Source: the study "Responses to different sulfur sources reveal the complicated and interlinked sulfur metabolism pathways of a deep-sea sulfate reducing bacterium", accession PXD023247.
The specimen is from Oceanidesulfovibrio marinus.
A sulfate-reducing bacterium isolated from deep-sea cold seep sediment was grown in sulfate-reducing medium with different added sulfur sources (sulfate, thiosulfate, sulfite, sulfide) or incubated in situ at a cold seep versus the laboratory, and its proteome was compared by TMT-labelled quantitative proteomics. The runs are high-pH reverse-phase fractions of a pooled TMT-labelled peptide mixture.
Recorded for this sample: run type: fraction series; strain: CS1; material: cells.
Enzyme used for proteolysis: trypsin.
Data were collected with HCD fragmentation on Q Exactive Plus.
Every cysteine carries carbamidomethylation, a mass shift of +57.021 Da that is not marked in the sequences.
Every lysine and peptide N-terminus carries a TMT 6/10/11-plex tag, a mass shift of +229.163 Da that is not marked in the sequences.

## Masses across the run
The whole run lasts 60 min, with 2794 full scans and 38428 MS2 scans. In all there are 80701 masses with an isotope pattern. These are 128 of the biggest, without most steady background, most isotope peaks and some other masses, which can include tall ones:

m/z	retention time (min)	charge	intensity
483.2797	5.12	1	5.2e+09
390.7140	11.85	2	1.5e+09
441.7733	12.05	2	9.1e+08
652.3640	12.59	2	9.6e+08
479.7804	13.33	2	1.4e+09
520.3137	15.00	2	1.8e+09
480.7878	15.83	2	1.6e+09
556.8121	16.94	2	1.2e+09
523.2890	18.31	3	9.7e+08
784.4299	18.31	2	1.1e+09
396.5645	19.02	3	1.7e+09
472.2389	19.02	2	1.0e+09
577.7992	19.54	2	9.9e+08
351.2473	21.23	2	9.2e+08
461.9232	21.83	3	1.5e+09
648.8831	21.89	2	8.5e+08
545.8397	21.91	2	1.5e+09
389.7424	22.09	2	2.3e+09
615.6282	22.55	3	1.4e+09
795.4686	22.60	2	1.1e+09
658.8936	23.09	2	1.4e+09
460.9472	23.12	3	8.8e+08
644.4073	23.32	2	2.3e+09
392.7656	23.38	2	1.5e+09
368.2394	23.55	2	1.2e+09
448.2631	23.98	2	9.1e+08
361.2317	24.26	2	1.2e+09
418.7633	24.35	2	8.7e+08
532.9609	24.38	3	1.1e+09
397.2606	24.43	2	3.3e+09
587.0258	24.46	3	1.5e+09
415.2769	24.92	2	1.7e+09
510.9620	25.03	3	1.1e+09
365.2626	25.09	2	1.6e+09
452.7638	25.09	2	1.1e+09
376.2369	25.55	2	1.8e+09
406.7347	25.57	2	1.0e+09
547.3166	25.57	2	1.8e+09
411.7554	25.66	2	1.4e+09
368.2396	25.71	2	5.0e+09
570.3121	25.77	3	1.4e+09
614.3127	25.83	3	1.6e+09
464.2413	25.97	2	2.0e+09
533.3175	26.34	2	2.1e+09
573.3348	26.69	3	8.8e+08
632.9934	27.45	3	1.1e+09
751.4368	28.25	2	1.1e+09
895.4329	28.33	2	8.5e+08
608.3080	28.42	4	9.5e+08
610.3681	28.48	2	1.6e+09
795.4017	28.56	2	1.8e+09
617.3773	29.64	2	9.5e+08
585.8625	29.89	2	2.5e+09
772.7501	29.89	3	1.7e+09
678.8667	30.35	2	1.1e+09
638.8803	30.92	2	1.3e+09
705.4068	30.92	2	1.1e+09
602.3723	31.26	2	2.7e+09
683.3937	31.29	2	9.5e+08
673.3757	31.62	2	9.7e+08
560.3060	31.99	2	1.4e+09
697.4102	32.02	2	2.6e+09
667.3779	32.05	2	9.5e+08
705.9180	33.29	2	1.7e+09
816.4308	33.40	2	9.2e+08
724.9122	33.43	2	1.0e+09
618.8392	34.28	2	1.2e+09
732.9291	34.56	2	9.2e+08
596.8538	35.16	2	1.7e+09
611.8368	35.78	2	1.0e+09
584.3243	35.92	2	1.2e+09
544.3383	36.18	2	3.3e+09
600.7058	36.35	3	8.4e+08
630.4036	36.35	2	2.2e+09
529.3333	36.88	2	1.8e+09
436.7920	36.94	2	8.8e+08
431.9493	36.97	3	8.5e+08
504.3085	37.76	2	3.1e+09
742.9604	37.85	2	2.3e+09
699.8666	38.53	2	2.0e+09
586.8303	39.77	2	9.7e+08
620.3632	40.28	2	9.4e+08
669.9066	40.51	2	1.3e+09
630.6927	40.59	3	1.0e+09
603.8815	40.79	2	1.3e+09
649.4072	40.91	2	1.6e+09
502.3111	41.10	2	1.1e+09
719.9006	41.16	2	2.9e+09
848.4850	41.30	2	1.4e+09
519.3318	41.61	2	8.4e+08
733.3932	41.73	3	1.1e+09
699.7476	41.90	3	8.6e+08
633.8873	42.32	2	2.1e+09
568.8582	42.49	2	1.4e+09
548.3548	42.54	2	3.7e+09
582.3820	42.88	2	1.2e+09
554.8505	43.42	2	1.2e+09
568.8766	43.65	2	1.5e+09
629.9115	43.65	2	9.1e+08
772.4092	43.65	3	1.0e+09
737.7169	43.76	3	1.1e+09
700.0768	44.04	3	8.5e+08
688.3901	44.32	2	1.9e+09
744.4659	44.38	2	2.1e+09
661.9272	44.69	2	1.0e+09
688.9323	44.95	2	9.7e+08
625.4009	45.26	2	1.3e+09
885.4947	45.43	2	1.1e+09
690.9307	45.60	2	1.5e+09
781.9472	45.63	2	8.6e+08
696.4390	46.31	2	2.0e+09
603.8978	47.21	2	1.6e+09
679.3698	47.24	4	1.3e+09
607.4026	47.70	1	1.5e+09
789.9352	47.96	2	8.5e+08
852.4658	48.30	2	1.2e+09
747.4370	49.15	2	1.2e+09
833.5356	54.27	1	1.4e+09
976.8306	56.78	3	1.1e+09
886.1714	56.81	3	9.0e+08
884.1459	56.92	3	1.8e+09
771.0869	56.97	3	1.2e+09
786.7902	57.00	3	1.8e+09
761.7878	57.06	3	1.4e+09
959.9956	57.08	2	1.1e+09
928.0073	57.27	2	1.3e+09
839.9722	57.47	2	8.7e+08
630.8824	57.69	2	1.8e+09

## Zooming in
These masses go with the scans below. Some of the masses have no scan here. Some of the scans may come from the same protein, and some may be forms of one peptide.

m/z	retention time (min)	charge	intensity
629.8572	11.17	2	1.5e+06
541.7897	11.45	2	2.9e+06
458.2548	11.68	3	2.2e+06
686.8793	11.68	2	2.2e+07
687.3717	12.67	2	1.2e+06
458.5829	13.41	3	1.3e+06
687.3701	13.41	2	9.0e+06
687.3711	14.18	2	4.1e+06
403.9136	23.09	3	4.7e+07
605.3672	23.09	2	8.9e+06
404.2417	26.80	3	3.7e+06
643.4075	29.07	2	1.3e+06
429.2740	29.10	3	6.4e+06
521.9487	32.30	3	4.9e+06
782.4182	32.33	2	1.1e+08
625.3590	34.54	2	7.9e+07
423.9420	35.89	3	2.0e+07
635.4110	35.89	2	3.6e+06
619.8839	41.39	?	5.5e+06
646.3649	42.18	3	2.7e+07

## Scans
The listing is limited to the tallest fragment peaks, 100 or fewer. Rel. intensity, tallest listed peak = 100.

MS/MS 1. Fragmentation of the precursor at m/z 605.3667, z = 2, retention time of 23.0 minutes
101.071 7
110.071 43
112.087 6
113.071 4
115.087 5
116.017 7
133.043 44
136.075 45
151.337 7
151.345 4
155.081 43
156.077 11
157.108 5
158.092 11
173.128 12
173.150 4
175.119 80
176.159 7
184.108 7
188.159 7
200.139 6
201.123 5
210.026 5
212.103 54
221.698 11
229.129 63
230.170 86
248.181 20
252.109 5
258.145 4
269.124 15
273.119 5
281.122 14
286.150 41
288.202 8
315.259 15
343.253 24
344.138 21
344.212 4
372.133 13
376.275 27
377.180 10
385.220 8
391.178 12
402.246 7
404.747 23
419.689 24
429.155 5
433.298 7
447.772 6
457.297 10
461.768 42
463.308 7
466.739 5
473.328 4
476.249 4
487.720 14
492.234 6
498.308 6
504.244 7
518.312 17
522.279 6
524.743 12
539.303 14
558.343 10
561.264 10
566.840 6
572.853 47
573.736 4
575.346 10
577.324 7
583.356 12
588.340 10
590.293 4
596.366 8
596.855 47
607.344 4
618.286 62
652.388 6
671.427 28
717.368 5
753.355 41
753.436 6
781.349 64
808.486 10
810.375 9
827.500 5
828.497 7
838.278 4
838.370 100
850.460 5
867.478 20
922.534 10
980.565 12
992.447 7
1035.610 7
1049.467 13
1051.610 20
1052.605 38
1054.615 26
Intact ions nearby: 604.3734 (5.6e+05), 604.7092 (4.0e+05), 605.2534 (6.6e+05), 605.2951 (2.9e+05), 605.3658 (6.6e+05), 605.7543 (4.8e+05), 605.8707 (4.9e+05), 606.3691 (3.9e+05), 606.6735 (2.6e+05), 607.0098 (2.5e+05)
Best candidate: LNTLHNLR - 99%
Source protein: Queuine tRNA-ribosyltransferase (tgt, A0ABX6NIU2)
Annotated peaks:
110.071 imm(H)
112.087 imm(R-NH3)
157.108 y1-H2O
158.092 y1-NH3
175.119 y1
230.170 intact tag
288.202 y2
315.259 a1
343.253 b1
385.220 y3-NH3
402.246 y3
404.747 b5++
457.297 b2
461.768 b6++
518.312 b7++
522.279 y4-NH3
539.303 y4
558.343 b3
596.366 precursor-H2O++
596.855 precursor-NH3++
652.388 y5
671.427 b4
753.436 y6
808.486 b5
850.460 y7-NH3
867.478 y7
922.534 b6
1035.610 b7

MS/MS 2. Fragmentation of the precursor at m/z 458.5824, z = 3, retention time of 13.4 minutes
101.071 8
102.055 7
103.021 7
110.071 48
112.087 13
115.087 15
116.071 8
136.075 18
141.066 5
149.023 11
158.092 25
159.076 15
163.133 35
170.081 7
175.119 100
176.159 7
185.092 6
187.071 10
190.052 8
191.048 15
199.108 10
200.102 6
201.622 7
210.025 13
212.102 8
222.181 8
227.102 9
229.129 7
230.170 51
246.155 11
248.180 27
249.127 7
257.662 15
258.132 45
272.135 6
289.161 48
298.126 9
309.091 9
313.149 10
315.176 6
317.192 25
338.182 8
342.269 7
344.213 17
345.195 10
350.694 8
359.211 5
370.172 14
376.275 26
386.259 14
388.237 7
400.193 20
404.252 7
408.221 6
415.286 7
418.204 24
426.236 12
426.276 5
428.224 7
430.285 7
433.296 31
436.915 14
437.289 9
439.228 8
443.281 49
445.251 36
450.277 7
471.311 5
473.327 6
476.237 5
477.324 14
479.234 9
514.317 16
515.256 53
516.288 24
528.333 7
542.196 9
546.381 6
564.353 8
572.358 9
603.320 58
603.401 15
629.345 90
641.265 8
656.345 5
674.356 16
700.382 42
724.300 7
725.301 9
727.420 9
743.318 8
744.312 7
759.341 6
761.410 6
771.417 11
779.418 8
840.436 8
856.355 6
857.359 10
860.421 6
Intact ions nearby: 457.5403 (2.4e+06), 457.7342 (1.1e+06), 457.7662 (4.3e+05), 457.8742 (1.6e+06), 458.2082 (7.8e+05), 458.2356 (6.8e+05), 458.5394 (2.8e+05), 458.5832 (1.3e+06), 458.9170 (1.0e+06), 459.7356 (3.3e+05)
Best candidate: NVAN[+0.9840]AASAQAAR - 99%
Source protein: Rubrerythrin (E8L03_07160, A0ABX6NIU7)
Annotated peaks:
101.071 imm(Q)
112.087 imm(R-NH3)
158.092 y1-NH3
175.119 y1
229.129 y2-NH3
230.170 intact tag
246.155 y2
317.192 y3
344.213 b1
415.286 a2
428.224 y4-NH3
443.281 b2
445.251 y4
514.317 b3
516.288 y5
603.320 y6
629.345 b4
656.345 y7-H2O
674.356 y7
700.382 b5
771.417 b6
840.436 b7-H2O
860.421 y9

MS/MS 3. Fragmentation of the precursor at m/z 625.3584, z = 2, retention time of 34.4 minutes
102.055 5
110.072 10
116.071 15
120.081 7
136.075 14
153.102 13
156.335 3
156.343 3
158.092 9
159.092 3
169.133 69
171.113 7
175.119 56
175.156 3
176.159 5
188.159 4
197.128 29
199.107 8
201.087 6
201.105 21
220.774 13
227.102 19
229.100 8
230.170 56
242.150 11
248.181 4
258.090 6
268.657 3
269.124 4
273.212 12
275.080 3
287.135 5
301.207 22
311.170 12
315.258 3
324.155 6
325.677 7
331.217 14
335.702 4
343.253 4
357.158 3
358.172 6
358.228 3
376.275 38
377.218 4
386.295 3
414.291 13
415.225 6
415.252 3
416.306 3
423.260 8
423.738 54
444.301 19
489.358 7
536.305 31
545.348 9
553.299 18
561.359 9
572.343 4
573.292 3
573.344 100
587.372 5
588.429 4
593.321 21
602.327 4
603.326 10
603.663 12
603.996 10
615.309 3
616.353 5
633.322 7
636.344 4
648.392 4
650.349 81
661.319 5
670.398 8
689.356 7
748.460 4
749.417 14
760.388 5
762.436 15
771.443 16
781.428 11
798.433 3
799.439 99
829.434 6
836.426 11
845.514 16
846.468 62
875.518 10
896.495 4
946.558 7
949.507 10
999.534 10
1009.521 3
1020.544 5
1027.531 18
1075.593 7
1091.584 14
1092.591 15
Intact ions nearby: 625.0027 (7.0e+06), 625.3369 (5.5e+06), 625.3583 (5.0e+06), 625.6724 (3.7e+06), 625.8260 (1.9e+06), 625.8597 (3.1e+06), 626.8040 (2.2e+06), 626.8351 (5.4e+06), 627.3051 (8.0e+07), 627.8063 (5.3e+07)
Best candidate: ALFSGGIAER - 99%
Source protein: Rubrerythrin (E8L03_07160, A0ABX6NIU7)
Annotated peaks:
102.055 imm(E)
120.081 imm(F)
158.092 y1-NH3
175.119 y1
230.170 intact tag
273.212 a1
287.135 y2-NH3
301.207 b1
358.172 y3-NH3
386.295 a2
414.291 b2
561.359 b3
602.327 y6
616.353 precursor-H2O++
648.392 b4
689.356 y7
762.436 b6
836.426 y8
875.518 b7
946.558 b8
949.507 y9
1075.593 b9

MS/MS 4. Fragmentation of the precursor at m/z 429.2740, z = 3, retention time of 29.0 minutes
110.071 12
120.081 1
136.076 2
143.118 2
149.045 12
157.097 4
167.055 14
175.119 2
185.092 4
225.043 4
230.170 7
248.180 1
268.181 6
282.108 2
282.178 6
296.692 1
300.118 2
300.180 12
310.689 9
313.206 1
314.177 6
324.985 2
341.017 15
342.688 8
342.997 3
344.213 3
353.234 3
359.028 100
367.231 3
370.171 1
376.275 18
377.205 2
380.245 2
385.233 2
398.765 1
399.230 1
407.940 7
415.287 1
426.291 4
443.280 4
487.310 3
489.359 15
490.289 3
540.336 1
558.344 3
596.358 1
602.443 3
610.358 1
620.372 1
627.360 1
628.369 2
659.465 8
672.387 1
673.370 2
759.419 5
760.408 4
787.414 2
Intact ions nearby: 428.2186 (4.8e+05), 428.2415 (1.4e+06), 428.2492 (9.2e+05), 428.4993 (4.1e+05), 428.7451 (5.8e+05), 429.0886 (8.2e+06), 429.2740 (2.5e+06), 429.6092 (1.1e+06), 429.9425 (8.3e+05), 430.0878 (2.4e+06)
Best candidate: M[+15.9949]LHGLLK - 99%
Source protein: Rubrerythrin (E8L03_07160, A0ABX6NIU7)
Annotated peaks:
110.071 imm(H)
230.170 intact tag
314.177 b3++
342.688 b4++
376.275 y1
377.205 b1
398.765 y5++
399.230 b5++
407.940 precursor-CH4SO+++
426.291 b2-CH4SO
489.359 y2
490.289 b2
602.443 y3
620.372 b4-CH4SO
659.465 y4

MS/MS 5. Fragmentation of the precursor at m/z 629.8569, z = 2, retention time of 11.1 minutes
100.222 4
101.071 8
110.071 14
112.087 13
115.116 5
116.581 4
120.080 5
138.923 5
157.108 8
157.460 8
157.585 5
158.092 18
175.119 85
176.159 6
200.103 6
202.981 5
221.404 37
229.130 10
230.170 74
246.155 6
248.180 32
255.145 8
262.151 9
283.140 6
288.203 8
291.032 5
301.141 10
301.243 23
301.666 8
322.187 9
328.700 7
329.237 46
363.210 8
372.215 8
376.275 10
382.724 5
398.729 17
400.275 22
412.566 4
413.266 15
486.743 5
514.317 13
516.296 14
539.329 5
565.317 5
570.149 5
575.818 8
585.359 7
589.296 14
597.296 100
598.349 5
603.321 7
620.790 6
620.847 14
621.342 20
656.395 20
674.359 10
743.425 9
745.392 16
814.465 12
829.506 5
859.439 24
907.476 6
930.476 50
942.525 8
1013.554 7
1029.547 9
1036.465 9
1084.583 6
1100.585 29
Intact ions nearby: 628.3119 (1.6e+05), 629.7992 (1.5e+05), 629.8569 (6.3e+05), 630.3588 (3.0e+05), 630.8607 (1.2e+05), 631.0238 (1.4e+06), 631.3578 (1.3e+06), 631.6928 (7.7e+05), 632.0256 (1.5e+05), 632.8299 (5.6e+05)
Compared with scan 2, this peptide measures about 115.03 Da lighter. Shared peaks include that scan's y1, y2, y5, y6 and y7. Shifted by that mass: that scan's b4 to 514.317 (b3 here), b5 to 585.359 (b4 here), b6 to 656.395 (b5 here), y9 to 745.392 (y8 here).
Best candidate: VANAASAQAAR - 99%
Source protein: Rubrerythrin (E8L03_07160, A0ABX6NIU7)
Annotated peaks:
101.071 imm(Q)
112.087 imm(R-NH3)
157.108 y1-H2O
158.092 y1-NH3
175.119 y1
200.103 AQ internal
229.130 y2-NH3
230.170 intact tag
246.155 y2
301.243 a1
329.237 b1
400.275 b2
514.317 b3
516.296 y5
585.359 b4
603.321 y6
620.847 precursor-H2O++
621.342 precursor-NH3++
656.395 b5
674.359 y7
743.425 b6
745.392 y8
814.465 b7
859.439 y9
930.476 y10
942.525 b8
1013.554 b9
1084.583 b10

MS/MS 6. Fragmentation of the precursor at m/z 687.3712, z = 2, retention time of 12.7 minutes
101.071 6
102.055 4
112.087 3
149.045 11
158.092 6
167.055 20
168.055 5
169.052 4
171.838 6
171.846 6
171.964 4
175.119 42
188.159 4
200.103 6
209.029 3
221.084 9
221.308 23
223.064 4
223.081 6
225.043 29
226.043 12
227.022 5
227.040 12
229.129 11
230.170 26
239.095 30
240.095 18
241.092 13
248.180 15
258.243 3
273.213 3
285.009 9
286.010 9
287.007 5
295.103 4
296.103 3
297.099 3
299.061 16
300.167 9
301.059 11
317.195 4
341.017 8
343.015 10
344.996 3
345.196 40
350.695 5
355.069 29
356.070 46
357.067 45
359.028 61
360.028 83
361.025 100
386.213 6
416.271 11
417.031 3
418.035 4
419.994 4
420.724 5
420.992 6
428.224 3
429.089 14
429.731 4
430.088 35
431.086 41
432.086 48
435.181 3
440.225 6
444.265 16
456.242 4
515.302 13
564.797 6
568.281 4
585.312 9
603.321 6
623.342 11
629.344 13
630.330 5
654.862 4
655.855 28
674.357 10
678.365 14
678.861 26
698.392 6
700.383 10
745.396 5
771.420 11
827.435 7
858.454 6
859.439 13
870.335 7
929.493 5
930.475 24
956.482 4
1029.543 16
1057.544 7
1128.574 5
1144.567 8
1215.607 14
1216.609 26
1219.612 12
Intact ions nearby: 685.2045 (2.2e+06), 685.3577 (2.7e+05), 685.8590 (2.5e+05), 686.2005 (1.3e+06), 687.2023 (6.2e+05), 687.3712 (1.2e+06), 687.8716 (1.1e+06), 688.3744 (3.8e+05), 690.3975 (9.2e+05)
The same neutral mass as scan 2, at another charge. A modification may sit on another residue here, which would move the fragments between the two sites. Recurring here: that scan's b4, b5, b6, y1, y3, y6 and y7.
Best candidate: N[+0.9840]VANAASAQAAR - 99%
Source protein: Rubrerythrin (E8L03_07160, A0ABX6NIU7)
Annotated peaks:
101.071 imm(Q)
112.087 imm(R-NH3)
158.092 y1-NH3
175.119 y1
229.129 y2-NH3
230.170 intact tag
300.167 y3-NH3
317.195 y3
345.196 b1
416.271 a2
428.224 y4-NH3
444.265 b2
515.302 b3
585.312 y6-H2O
603.321 y6
629.344 b4
674.357 y7
678.365 precursor-H2O++
678.861 precursor-NH3++
700.383 b5
745.396 y8
771.420 b6
858.454 b7
859.439 y9
929.493 b8
930.475 y10
1029.543 y11
1057.544 b9
1128.574 b10

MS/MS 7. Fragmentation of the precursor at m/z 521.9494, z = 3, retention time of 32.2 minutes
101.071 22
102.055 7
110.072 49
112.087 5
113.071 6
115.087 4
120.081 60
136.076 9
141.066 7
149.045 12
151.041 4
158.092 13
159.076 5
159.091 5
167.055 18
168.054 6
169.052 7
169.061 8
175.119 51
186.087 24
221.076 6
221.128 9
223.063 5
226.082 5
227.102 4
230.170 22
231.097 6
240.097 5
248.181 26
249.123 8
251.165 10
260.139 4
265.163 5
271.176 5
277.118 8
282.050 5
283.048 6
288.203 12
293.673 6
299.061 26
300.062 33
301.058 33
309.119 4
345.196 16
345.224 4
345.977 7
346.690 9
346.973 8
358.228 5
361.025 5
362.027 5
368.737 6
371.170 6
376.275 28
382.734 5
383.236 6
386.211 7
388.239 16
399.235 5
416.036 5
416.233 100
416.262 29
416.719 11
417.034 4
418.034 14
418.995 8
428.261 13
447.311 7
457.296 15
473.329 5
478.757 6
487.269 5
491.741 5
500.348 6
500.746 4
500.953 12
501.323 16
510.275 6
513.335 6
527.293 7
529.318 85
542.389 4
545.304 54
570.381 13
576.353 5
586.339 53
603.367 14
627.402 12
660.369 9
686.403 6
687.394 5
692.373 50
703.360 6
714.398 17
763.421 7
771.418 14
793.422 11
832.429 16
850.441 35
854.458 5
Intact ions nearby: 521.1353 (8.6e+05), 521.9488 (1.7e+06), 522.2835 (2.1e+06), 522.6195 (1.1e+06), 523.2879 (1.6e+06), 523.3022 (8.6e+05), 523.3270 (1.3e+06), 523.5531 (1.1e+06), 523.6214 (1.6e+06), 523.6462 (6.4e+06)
Best candidate: DAIGQGTFEQLR - 99%
Source protein: Queuine tRNA-ribosyltransferase (tgt, A0ABX6NIU2)
Annotated peaks:
101.071 imm(Q)
102.055 imm(E)
112.087 imm(R-NH3)
120.081 imm(F)
141.066 GT-H2O internal
158.092 y1-NH3
159.076 GT internal
175.119 y1
186.087 GQ internal
221.128 TF-CO internal
230.170 intact tag
249.123 TF internal
271.176 y2-NH3
277.118 FE internal
288.203 y2
345.196 b1
346.690 y5++
388.239 a2
399.235 y3-NH3
416.233 b2
416.262 y3
416.719 y7-H2O++
501.323 a3
527.293 y4-H2O
529.318 b3
545.304 y4
586.339 b4
686.403 a5
692.373 y5
714.398 b5
771.418 b6
793.422 y6
832.429 y7-H2O
850.441 y7
854.458 b7-H2O

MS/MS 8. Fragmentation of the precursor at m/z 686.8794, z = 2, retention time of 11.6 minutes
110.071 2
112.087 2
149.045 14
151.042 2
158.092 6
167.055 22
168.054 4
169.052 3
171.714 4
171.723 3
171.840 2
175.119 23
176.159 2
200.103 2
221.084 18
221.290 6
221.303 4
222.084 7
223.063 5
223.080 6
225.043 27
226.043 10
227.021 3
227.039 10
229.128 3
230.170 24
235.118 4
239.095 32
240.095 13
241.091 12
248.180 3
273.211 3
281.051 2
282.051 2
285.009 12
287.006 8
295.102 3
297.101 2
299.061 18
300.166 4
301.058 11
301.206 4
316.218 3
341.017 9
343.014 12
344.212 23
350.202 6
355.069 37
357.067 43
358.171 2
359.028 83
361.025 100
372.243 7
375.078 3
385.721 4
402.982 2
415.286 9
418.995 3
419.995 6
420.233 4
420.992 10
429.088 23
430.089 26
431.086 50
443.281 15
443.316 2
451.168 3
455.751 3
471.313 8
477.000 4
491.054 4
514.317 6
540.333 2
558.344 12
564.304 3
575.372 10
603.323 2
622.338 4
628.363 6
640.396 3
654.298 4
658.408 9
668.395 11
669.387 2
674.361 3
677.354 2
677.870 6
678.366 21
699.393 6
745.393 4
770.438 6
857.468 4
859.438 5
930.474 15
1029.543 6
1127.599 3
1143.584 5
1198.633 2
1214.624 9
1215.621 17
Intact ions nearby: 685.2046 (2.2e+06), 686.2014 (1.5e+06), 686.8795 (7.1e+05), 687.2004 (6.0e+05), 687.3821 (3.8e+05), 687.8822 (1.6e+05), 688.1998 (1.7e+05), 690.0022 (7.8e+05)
Relative to scan 2, this peptide measures about 0.98 Da lighter. Shared peaks include that scan's b1, b2, b3, y1, y6 and y7. Moved by the same mass: scan 2's b4 to 628.363, b5 to 699.393, b6 to 770.438, y9 to 859.438.
Best candidate: NVANAASAQAAR - 99%
Source protein: Rubrerythrin (E8L03_07160, A0ABX6NIU7)
Annotated peaks:
112.087 imm(R-NH3)
158.092 y1-NH3
175.119 y1
229.128 y2-NH3
230.170 intact tag
300.166 y3-NH3
316.218 a1
344.212 b1
415.286 a2
443.281 b2
514.317 b3
603.323 y6
628.363 b4
674.361 y7
677.870 precursor-H2O++
678.366 precursor-NH3++
699.393 b5
745.393 y8
770.438 b6
857.468 b7
859.438 y9
930.474 y10
1029.543 y11
1127.599 b10
1198.633 b11

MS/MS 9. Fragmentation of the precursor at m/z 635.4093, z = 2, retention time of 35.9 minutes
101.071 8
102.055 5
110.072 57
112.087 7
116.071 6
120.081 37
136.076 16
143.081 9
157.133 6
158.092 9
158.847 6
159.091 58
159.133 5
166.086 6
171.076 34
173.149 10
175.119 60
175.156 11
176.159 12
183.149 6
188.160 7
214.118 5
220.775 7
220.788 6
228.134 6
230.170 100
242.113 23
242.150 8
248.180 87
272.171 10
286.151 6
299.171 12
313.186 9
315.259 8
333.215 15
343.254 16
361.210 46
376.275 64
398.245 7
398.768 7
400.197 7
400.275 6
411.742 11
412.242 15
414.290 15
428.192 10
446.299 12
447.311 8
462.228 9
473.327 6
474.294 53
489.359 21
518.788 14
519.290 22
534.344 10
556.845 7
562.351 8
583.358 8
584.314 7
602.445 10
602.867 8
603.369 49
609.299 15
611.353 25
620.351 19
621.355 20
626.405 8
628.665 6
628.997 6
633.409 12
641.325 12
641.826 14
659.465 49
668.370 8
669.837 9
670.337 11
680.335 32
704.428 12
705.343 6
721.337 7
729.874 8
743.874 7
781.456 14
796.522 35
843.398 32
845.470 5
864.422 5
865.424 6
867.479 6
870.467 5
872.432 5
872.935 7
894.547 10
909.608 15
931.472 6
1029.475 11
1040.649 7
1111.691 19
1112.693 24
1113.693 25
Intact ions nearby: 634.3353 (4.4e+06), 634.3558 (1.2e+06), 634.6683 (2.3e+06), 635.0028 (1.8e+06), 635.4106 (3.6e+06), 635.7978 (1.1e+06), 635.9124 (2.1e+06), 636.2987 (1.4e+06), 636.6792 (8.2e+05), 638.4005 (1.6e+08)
Relative to scan 4, this peptide measures about 16.00 Da lighter. The peaks in common include that scan's y1, y2, y3, y4 and y5++. Moved by the same mass: that scan's b1 to 361.210, b2 to 474.294.
Best candidate: MLHGLLK - 99%
Source protein: Rubrerythrin (E8L03_07160, A0ABX6NIU7)
Annotated peaks:
110.072 imm(H)
230.170 intact tag
333.215 a1
361.210 b1
376.275 y1
398.768 y5++
446.299 a2
474.294 b2
489.359 y2
583.358 a3
602.445 y3
611.353 b3
626.405 precursor-H2O++
659.465 y4
668.370 b4
781.456 b5
796.522 y5
894.547 b6
909.608 y6

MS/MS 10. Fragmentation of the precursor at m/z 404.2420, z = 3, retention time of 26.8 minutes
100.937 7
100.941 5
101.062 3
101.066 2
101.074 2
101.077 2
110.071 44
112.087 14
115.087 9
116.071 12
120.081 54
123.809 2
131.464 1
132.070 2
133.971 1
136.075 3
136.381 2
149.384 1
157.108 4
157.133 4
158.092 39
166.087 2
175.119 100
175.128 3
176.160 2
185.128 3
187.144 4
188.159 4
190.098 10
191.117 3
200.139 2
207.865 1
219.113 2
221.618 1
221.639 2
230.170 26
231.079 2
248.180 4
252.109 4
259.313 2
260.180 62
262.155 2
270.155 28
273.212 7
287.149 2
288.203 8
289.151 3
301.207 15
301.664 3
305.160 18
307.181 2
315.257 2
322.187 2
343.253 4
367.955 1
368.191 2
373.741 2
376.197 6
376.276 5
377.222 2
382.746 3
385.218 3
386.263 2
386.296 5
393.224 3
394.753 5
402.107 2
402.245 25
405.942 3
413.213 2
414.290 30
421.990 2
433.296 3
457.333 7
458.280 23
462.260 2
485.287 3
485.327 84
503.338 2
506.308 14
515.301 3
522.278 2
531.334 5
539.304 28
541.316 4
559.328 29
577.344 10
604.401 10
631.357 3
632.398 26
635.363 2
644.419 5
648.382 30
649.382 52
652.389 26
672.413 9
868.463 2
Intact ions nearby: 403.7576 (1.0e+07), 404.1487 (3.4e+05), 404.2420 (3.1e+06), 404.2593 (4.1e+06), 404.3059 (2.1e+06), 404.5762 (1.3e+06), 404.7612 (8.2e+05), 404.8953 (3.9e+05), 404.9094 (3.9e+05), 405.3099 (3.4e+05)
Against scan 1, the neutral mass is about 0.99 Da heavier. Recurring here: that scan's b1, y1, y2, y3, y4 and y5. Shifted by that mass, divided by the ion's charge: scan 1's b2 to 458.280, b3 to 559.328, b4 to 672.413, b6++ to 462.260, y7 to 868.463.
Best candidate: LN[+0.9840]TLHNLR - 99%
Source protein: Queuine tRNA-ribosyltransferase (tgt, A0ABX6NIU2)
Annotated peaks:
110.071 imm(H)
112.087 imm(R-NH3)
157.108 y1-H2O
158.092 y1-NH3
175.119 y1
230.170 intact tag
270.155 y4++
288.203 y2
315.257 a1
343.253 b1
377.222 y6++
385.218 y3-NH3
402.245 y3
458.280 b2
462.260 b6++
522.278 y4-NH3
531.334 a3
539.304 y4
541.316 b3-H2O
559.328 b3
635.363 y5-NH3
644.419 a4
652.389 y5
672.413 b4
868.463 y7

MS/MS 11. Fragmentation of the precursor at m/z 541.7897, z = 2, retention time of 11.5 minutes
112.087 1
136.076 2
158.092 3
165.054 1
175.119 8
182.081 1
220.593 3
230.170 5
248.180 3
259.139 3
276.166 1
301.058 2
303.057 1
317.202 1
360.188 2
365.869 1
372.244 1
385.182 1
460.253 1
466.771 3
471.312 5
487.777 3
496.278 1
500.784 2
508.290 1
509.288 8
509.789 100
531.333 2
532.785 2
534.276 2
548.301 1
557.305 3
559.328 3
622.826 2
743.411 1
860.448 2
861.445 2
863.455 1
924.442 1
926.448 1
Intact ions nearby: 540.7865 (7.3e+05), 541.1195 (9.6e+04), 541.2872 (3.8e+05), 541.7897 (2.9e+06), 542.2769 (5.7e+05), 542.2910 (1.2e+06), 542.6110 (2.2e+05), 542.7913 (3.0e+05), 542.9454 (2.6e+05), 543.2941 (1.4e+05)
Best candidate: SLEM[+15.9949]TTR - 90%
Source protein: Queuine tRNA-ribosyltransferase (tgt, A0ABX6NIU2)
Annotated peaks:
112.087 imm(R-NH3)
158.092 y1-NH3
175.119 y1
230.170 intact tag
259.139 y2-NH3
276.166 y2
317.202 b1
360.188 y3-NH3
460.253 y4-CH4SO
509.789 precursor-CH4SO++
531.333 a3
532.785 precursor-H2O++
559.328 b3
743.411 b5-CH4SO

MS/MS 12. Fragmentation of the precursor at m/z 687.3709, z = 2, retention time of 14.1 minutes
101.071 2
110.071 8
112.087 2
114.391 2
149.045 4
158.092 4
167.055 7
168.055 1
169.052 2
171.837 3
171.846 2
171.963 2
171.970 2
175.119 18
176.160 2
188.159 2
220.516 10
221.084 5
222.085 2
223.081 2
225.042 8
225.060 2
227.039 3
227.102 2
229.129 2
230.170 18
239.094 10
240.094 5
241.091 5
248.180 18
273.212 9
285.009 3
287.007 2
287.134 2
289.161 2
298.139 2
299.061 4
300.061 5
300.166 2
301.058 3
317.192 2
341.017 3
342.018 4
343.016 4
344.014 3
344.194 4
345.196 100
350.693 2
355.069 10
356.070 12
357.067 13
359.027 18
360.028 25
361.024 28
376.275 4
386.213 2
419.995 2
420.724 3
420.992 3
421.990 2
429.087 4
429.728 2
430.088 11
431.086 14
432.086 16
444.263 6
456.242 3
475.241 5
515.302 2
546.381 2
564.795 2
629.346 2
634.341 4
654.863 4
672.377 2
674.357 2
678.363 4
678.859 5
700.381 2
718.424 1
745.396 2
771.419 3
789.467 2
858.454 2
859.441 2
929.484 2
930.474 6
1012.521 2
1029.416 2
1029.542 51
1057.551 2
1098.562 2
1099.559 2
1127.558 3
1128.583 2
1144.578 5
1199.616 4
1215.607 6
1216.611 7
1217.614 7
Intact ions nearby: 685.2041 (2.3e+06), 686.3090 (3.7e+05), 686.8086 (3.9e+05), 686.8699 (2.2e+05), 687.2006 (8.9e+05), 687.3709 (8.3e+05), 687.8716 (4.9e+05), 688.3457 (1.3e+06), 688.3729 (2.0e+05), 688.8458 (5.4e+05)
The same precursor as scan 6. The peaks in common include scan 6's b10, y1, y3, y7, y8, y9, y10 and y11.
Best candidate: N[+0.9840]VANAASAQAAR - 99%
Source protein: Rubrerythrin (E8L03_07160, A0ABX6NIU7)
Annotated peaks:
101.071 imm(Q)
112.087 imm(R-NH3)
158.092 y1-NH3
175.119 y1
229.129 y2-NH3
230.170 intact tag
287.134 SAQ internal
300.166 y3-NH3
317.192 y3
345.196 b1
444.263 b2
515.302 b3
629.346 b4
674.357 y7
678.363 precursor-H2O++
678.859 precursor-NH3++
700.381 b5
745.396 y8
771.419 b6
858.454 b7
859.441 y9
929.484 b8
930.474 y10
1012.521 y11-NH3
1029.542 y11
1057.551 b9
1128.583 b10
1199.616 b11

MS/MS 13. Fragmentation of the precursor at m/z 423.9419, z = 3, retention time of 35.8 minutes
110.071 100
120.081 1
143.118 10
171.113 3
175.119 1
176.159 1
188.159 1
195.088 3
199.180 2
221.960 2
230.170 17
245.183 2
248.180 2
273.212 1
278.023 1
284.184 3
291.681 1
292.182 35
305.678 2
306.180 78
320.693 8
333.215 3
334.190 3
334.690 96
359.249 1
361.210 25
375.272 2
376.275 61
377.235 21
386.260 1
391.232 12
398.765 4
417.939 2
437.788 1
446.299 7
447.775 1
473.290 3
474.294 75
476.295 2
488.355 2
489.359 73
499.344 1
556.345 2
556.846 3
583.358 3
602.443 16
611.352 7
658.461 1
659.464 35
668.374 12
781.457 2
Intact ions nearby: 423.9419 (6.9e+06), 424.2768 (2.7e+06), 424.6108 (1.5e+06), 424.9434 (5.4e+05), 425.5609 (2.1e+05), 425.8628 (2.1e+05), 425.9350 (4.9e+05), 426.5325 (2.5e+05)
Same neutral mass as scan 9, at another charge and at about the same time. The peaks in common include that scan's b3, b4, b5, y1, y2, y3, y4 and y5++.
Best candidate: MLHGLLK - 99%
Source protein: Rubrerythrin (E8L03_07160, A0ABX6NIU7)
Annotated peaks:
110.071 imm(H)
143.118 GL-CO internal
171.113 GL internal
195.088 HG internal
230.170 intact tag
245.183 y2++
306.180 b3++
333.215 a1
334.690 b4++
359.249 y1-NH3
361.210 b1
376.275 y1
391.232 b5++
398.765 y5++
417.939 precursor-H2O+++
446.299 a2
447.775 b6++
474.294 b2
489.359 y2
583.358 a3
602.443 y3
611.352 b3
659.464 y4
668.374 b4
781.457 b5

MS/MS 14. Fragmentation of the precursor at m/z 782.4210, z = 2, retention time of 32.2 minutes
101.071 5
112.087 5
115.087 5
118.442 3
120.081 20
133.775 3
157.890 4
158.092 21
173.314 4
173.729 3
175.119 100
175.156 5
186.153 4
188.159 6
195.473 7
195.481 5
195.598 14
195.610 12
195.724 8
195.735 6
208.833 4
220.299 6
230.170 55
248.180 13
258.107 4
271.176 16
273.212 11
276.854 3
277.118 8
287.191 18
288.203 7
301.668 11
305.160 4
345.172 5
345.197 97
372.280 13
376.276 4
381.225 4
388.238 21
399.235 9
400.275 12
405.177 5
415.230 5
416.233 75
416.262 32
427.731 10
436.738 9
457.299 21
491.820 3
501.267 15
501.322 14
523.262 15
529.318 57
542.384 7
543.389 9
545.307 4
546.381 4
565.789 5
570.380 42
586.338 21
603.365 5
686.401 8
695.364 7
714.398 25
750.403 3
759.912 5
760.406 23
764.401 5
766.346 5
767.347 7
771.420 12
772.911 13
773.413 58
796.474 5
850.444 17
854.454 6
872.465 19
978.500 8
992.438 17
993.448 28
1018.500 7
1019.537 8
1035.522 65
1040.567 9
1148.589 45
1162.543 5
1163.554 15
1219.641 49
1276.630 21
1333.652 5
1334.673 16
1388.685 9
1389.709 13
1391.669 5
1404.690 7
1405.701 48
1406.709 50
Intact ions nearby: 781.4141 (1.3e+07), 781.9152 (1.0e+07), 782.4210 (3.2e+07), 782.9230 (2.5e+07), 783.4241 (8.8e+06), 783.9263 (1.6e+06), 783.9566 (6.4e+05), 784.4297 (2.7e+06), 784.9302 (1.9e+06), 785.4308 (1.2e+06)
Same neutral mass as scan 7, in a different charge state and at about the same time. The peaks in common include that scan's b4, b5, b6, y1, y2, y3, y4 and y7.
Best candidate: DAIGQGTFEQLR - 99%
Source protein: Queuine tRNA-ribosyltransferase (tgt, A0ABX6NIU2)
Annotated peaks:
101.071 imm(Q)
112.087 imm(R-NH3)
120.081 imm(F)
158.092 y1-NH3
175.119 y1
230.170 intact tag
258.107 EQ internal
271.176 y2-NH3
277.118 FE internal
288.203 y2
345.197 b1
388.238 a2
399.235 y3-NH3
405.177 FEQ internal
416.233 b2
416.262 y3
501.322 a3
529.318 b3
545.307 y4
586.338 b4
686.401 a5
714.398 b5
771.420 b6
773.413 precursor-H2O++
850.444 y7
854.454 b7-H2O
872.465 b7
978.500 y8
1018.500 y9-NH3
1019.537 b8
1035.522 y9
1219.641 y11
1276.630 b10
1389.709 b11

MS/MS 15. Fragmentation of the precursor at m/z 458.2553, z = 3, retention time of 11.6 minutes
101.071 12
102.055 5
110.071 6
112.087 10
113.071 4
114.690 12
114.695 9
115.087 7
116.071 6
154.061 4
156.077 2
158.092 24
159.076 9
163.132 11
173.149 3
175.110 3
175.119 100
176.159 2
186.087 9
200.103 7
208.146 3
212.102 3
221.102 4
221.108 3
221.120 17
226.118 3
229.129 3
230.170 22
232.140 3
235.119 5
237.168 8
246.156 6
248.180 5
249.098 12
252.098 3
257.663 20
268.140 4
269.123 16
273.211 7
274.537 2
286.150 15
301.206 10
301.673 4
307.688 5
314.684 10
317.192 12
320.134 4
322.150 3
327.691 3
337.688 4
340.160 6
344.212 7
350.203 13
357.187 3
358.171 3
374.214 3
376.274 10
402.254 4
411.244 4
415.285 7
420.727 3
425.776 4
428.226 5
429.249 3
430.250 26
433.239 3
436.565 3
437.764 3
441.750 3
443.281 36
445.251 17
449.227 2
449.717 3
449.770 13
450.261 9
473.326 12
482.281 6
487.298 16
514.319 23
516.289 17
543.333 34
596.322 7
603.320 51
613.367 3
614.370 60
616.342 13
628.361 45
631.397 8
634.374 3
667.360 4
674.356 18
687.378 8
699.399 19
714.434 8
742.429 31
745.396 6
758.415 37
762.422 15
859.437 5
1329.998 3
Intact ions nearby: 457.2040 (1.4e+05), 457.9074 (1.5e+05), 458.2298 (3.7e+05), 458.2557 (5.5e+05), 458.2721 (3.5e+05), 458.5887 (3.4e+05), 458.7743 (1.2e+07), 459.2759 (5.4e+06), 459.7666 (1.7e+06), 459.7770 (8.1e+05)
The same neutral mass as scan 8, at another charge and at about the same time. The peaks in common include scan 8's b3, b4, b5, y1, y6, y7, y8 and y9.
Best candidate: NVANAASAQAAR - 99%
Source protein: Rubrerythrin (E8L03_07160, A0ABX6NIU7)
Annotated peaks:
101.071 imm(Q)
112.087 imm(R-NH3)
158.092 y1-NH3
175.119 y1
229.129 y2-NH3
230.170 intact tag
246.156 y2
317.192 y3
344.212 b1
358.171 ASAQ internal
415.285 a2
428.226 y4-NH3
443.281 b2
445.251 y4
514.319 b3
516.289 y5
603.320 y6
628.361 b4
674.356 y7
699.399 b5
745.396 y8
859.437 y9

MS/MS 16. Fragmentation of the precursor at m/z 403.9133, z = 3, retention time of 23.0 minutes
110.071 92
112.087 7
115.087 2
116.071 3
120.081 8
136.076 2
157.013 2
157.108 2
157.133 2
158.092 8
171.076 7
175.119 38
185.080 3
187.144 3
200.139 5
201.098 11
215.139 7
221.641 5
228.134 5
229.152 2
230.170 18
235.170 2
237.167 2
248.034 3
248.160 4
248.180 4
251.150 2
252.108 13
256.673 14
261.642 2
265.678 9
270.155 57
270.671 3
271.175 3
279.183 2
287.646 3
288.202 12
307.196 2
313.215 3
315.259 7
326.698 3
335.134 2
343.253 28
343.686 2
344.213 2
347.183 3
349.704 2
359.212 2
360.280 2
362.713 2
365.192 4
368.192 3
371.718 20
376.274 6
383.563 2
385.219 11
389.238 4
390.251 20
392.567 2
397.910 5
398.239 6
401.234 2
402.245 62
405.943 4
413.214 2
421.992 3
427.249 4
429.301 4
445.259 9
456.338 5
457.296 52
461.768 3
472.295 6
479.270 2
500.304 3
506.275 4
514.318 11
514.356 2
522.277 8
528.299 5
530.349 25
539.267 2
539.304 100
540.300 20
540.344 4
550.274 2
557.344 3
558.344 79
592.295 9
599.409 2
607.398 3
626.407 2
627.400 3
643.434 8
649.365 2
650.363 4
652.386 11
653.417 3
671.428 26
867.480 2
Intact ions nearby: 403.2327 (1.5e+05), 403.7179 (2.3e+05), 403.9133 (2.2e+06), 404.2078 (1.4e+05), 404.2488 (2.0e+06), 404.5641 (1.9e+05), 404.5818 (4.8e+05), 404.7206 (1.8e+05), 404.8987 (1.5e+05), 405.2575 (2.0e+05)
Same neutral mass as scan 1, in a different charge state and at about the same time. Recurring here: scan 1's b4, b6++, y1, y2, y3, y4, y5 and y7.
Best candidate: LNTLHNLR - 99%
Source protein: Queuine tRNA-ribosyltransferase (tgt, A0ABX6NIU2)
Annotated peaks:
110.071 imm(H)
112.087 imm(R-NH3)
157.108 y1-H2O
158.092 y1-NH3
175.119 y1
187.144 TL-CO internal
200.139 NL-CO internal
215.139 TL internal
228.134 NL internal
230.170 intact tag
251.150 LH internal
252.108 HN internal
261.642 y4-NH3++
270.155 y4++
271.175 y2-NH3
288.202 y2
315.259 a1
326.698 y5++
343.253 b1
365.192 LHN internal
385.219 y3-NH3
397.910 precursor-H2O+++
398.239 precursor-NH3+++
402.245 y3
429.301 a2
457.296 b2
461.768 b6++
522.277 y4-NH3
530.349 a3
539.304 y4
558.344 b3
643.434 a4
652.386 y5
653.417 b4-H2O
671.428 b4
867.480 y7

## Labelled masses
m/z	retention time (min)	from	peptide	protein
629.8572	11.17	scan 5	VANAASAQAAR	Rubrerythrin (A0ABX6NIU7)
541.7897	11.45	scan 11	SLEM[+15.9949]TTR	tgt
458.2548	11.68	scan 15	NVANAASAQAAR	Rubrerythrin (A0ABX6NIU7)
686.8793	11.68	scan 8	NVANAASAQAAR	Rubrerythrin (A0ABX6NIU7)
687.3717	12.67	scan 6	N[+0.9840]VANAASAQAAR	Rubrerythrin (A0ABX6NIU7)
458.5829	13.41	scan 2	NVAN[+0.9840]AASAQAAR	Rubrerythrin (A0ABX6NIU7)
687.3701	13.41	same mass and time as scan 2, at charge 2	NVAN[+0.9840]AASAQAAR	Rubrerythrin (A0ABX6NIU7)
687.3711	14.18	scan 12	N[+0.9840]VANAASAQAAR	Rubrerythrin (A0ABX6NIU7)
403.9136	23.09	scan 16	LNTLHNLR	tgt
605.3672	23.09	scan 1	LNTLHNLR	tgt
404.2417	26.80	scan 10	LN[+0.9840]TLHNLR	tgt
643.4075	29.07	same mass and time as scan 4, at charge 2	M[+15.9949]LHGLLK	Rubrerythrin (A0ABX6NIU7)
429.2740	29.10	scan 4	M[+15.9949]LHGLLK	Rubrerythrin (A0ABX6NIU7)
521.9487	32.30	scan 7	DAIGQGTFEQLR	tgt
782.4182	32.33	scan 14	DAIGQGTFEQLR	tgt
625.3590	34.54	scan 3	ALFSGGIAER	Rubrerythrin (A0ABX6NIU7)
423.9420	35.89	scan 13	MLHGLLK	Rubrerythrin (A0ABX6NIU7)
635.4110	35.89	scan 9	MLHGLLK	Rubrerythrin (A0ABX6NIU7)
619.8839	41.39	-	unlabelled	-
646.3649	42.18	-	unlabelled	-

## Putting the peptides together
- Scans 1, 7, 10, 11, 14 and 16: 3 peptides of Queuine tRNA-ribosyltransferase (tgt, A0ABX6NIU2). These scans cover residues 162-168, 333-340 and 351-362 of its 381 residues.
- Scans 2, 3, 4, 5, 6, 8, 9, 12, 13 and 15: 4 peptides of Rubrerythrin (E8L03_07160, A0ABX6NIU7). These scans cover residues 26-37, 87-96 and 150-156 of its 157 residues.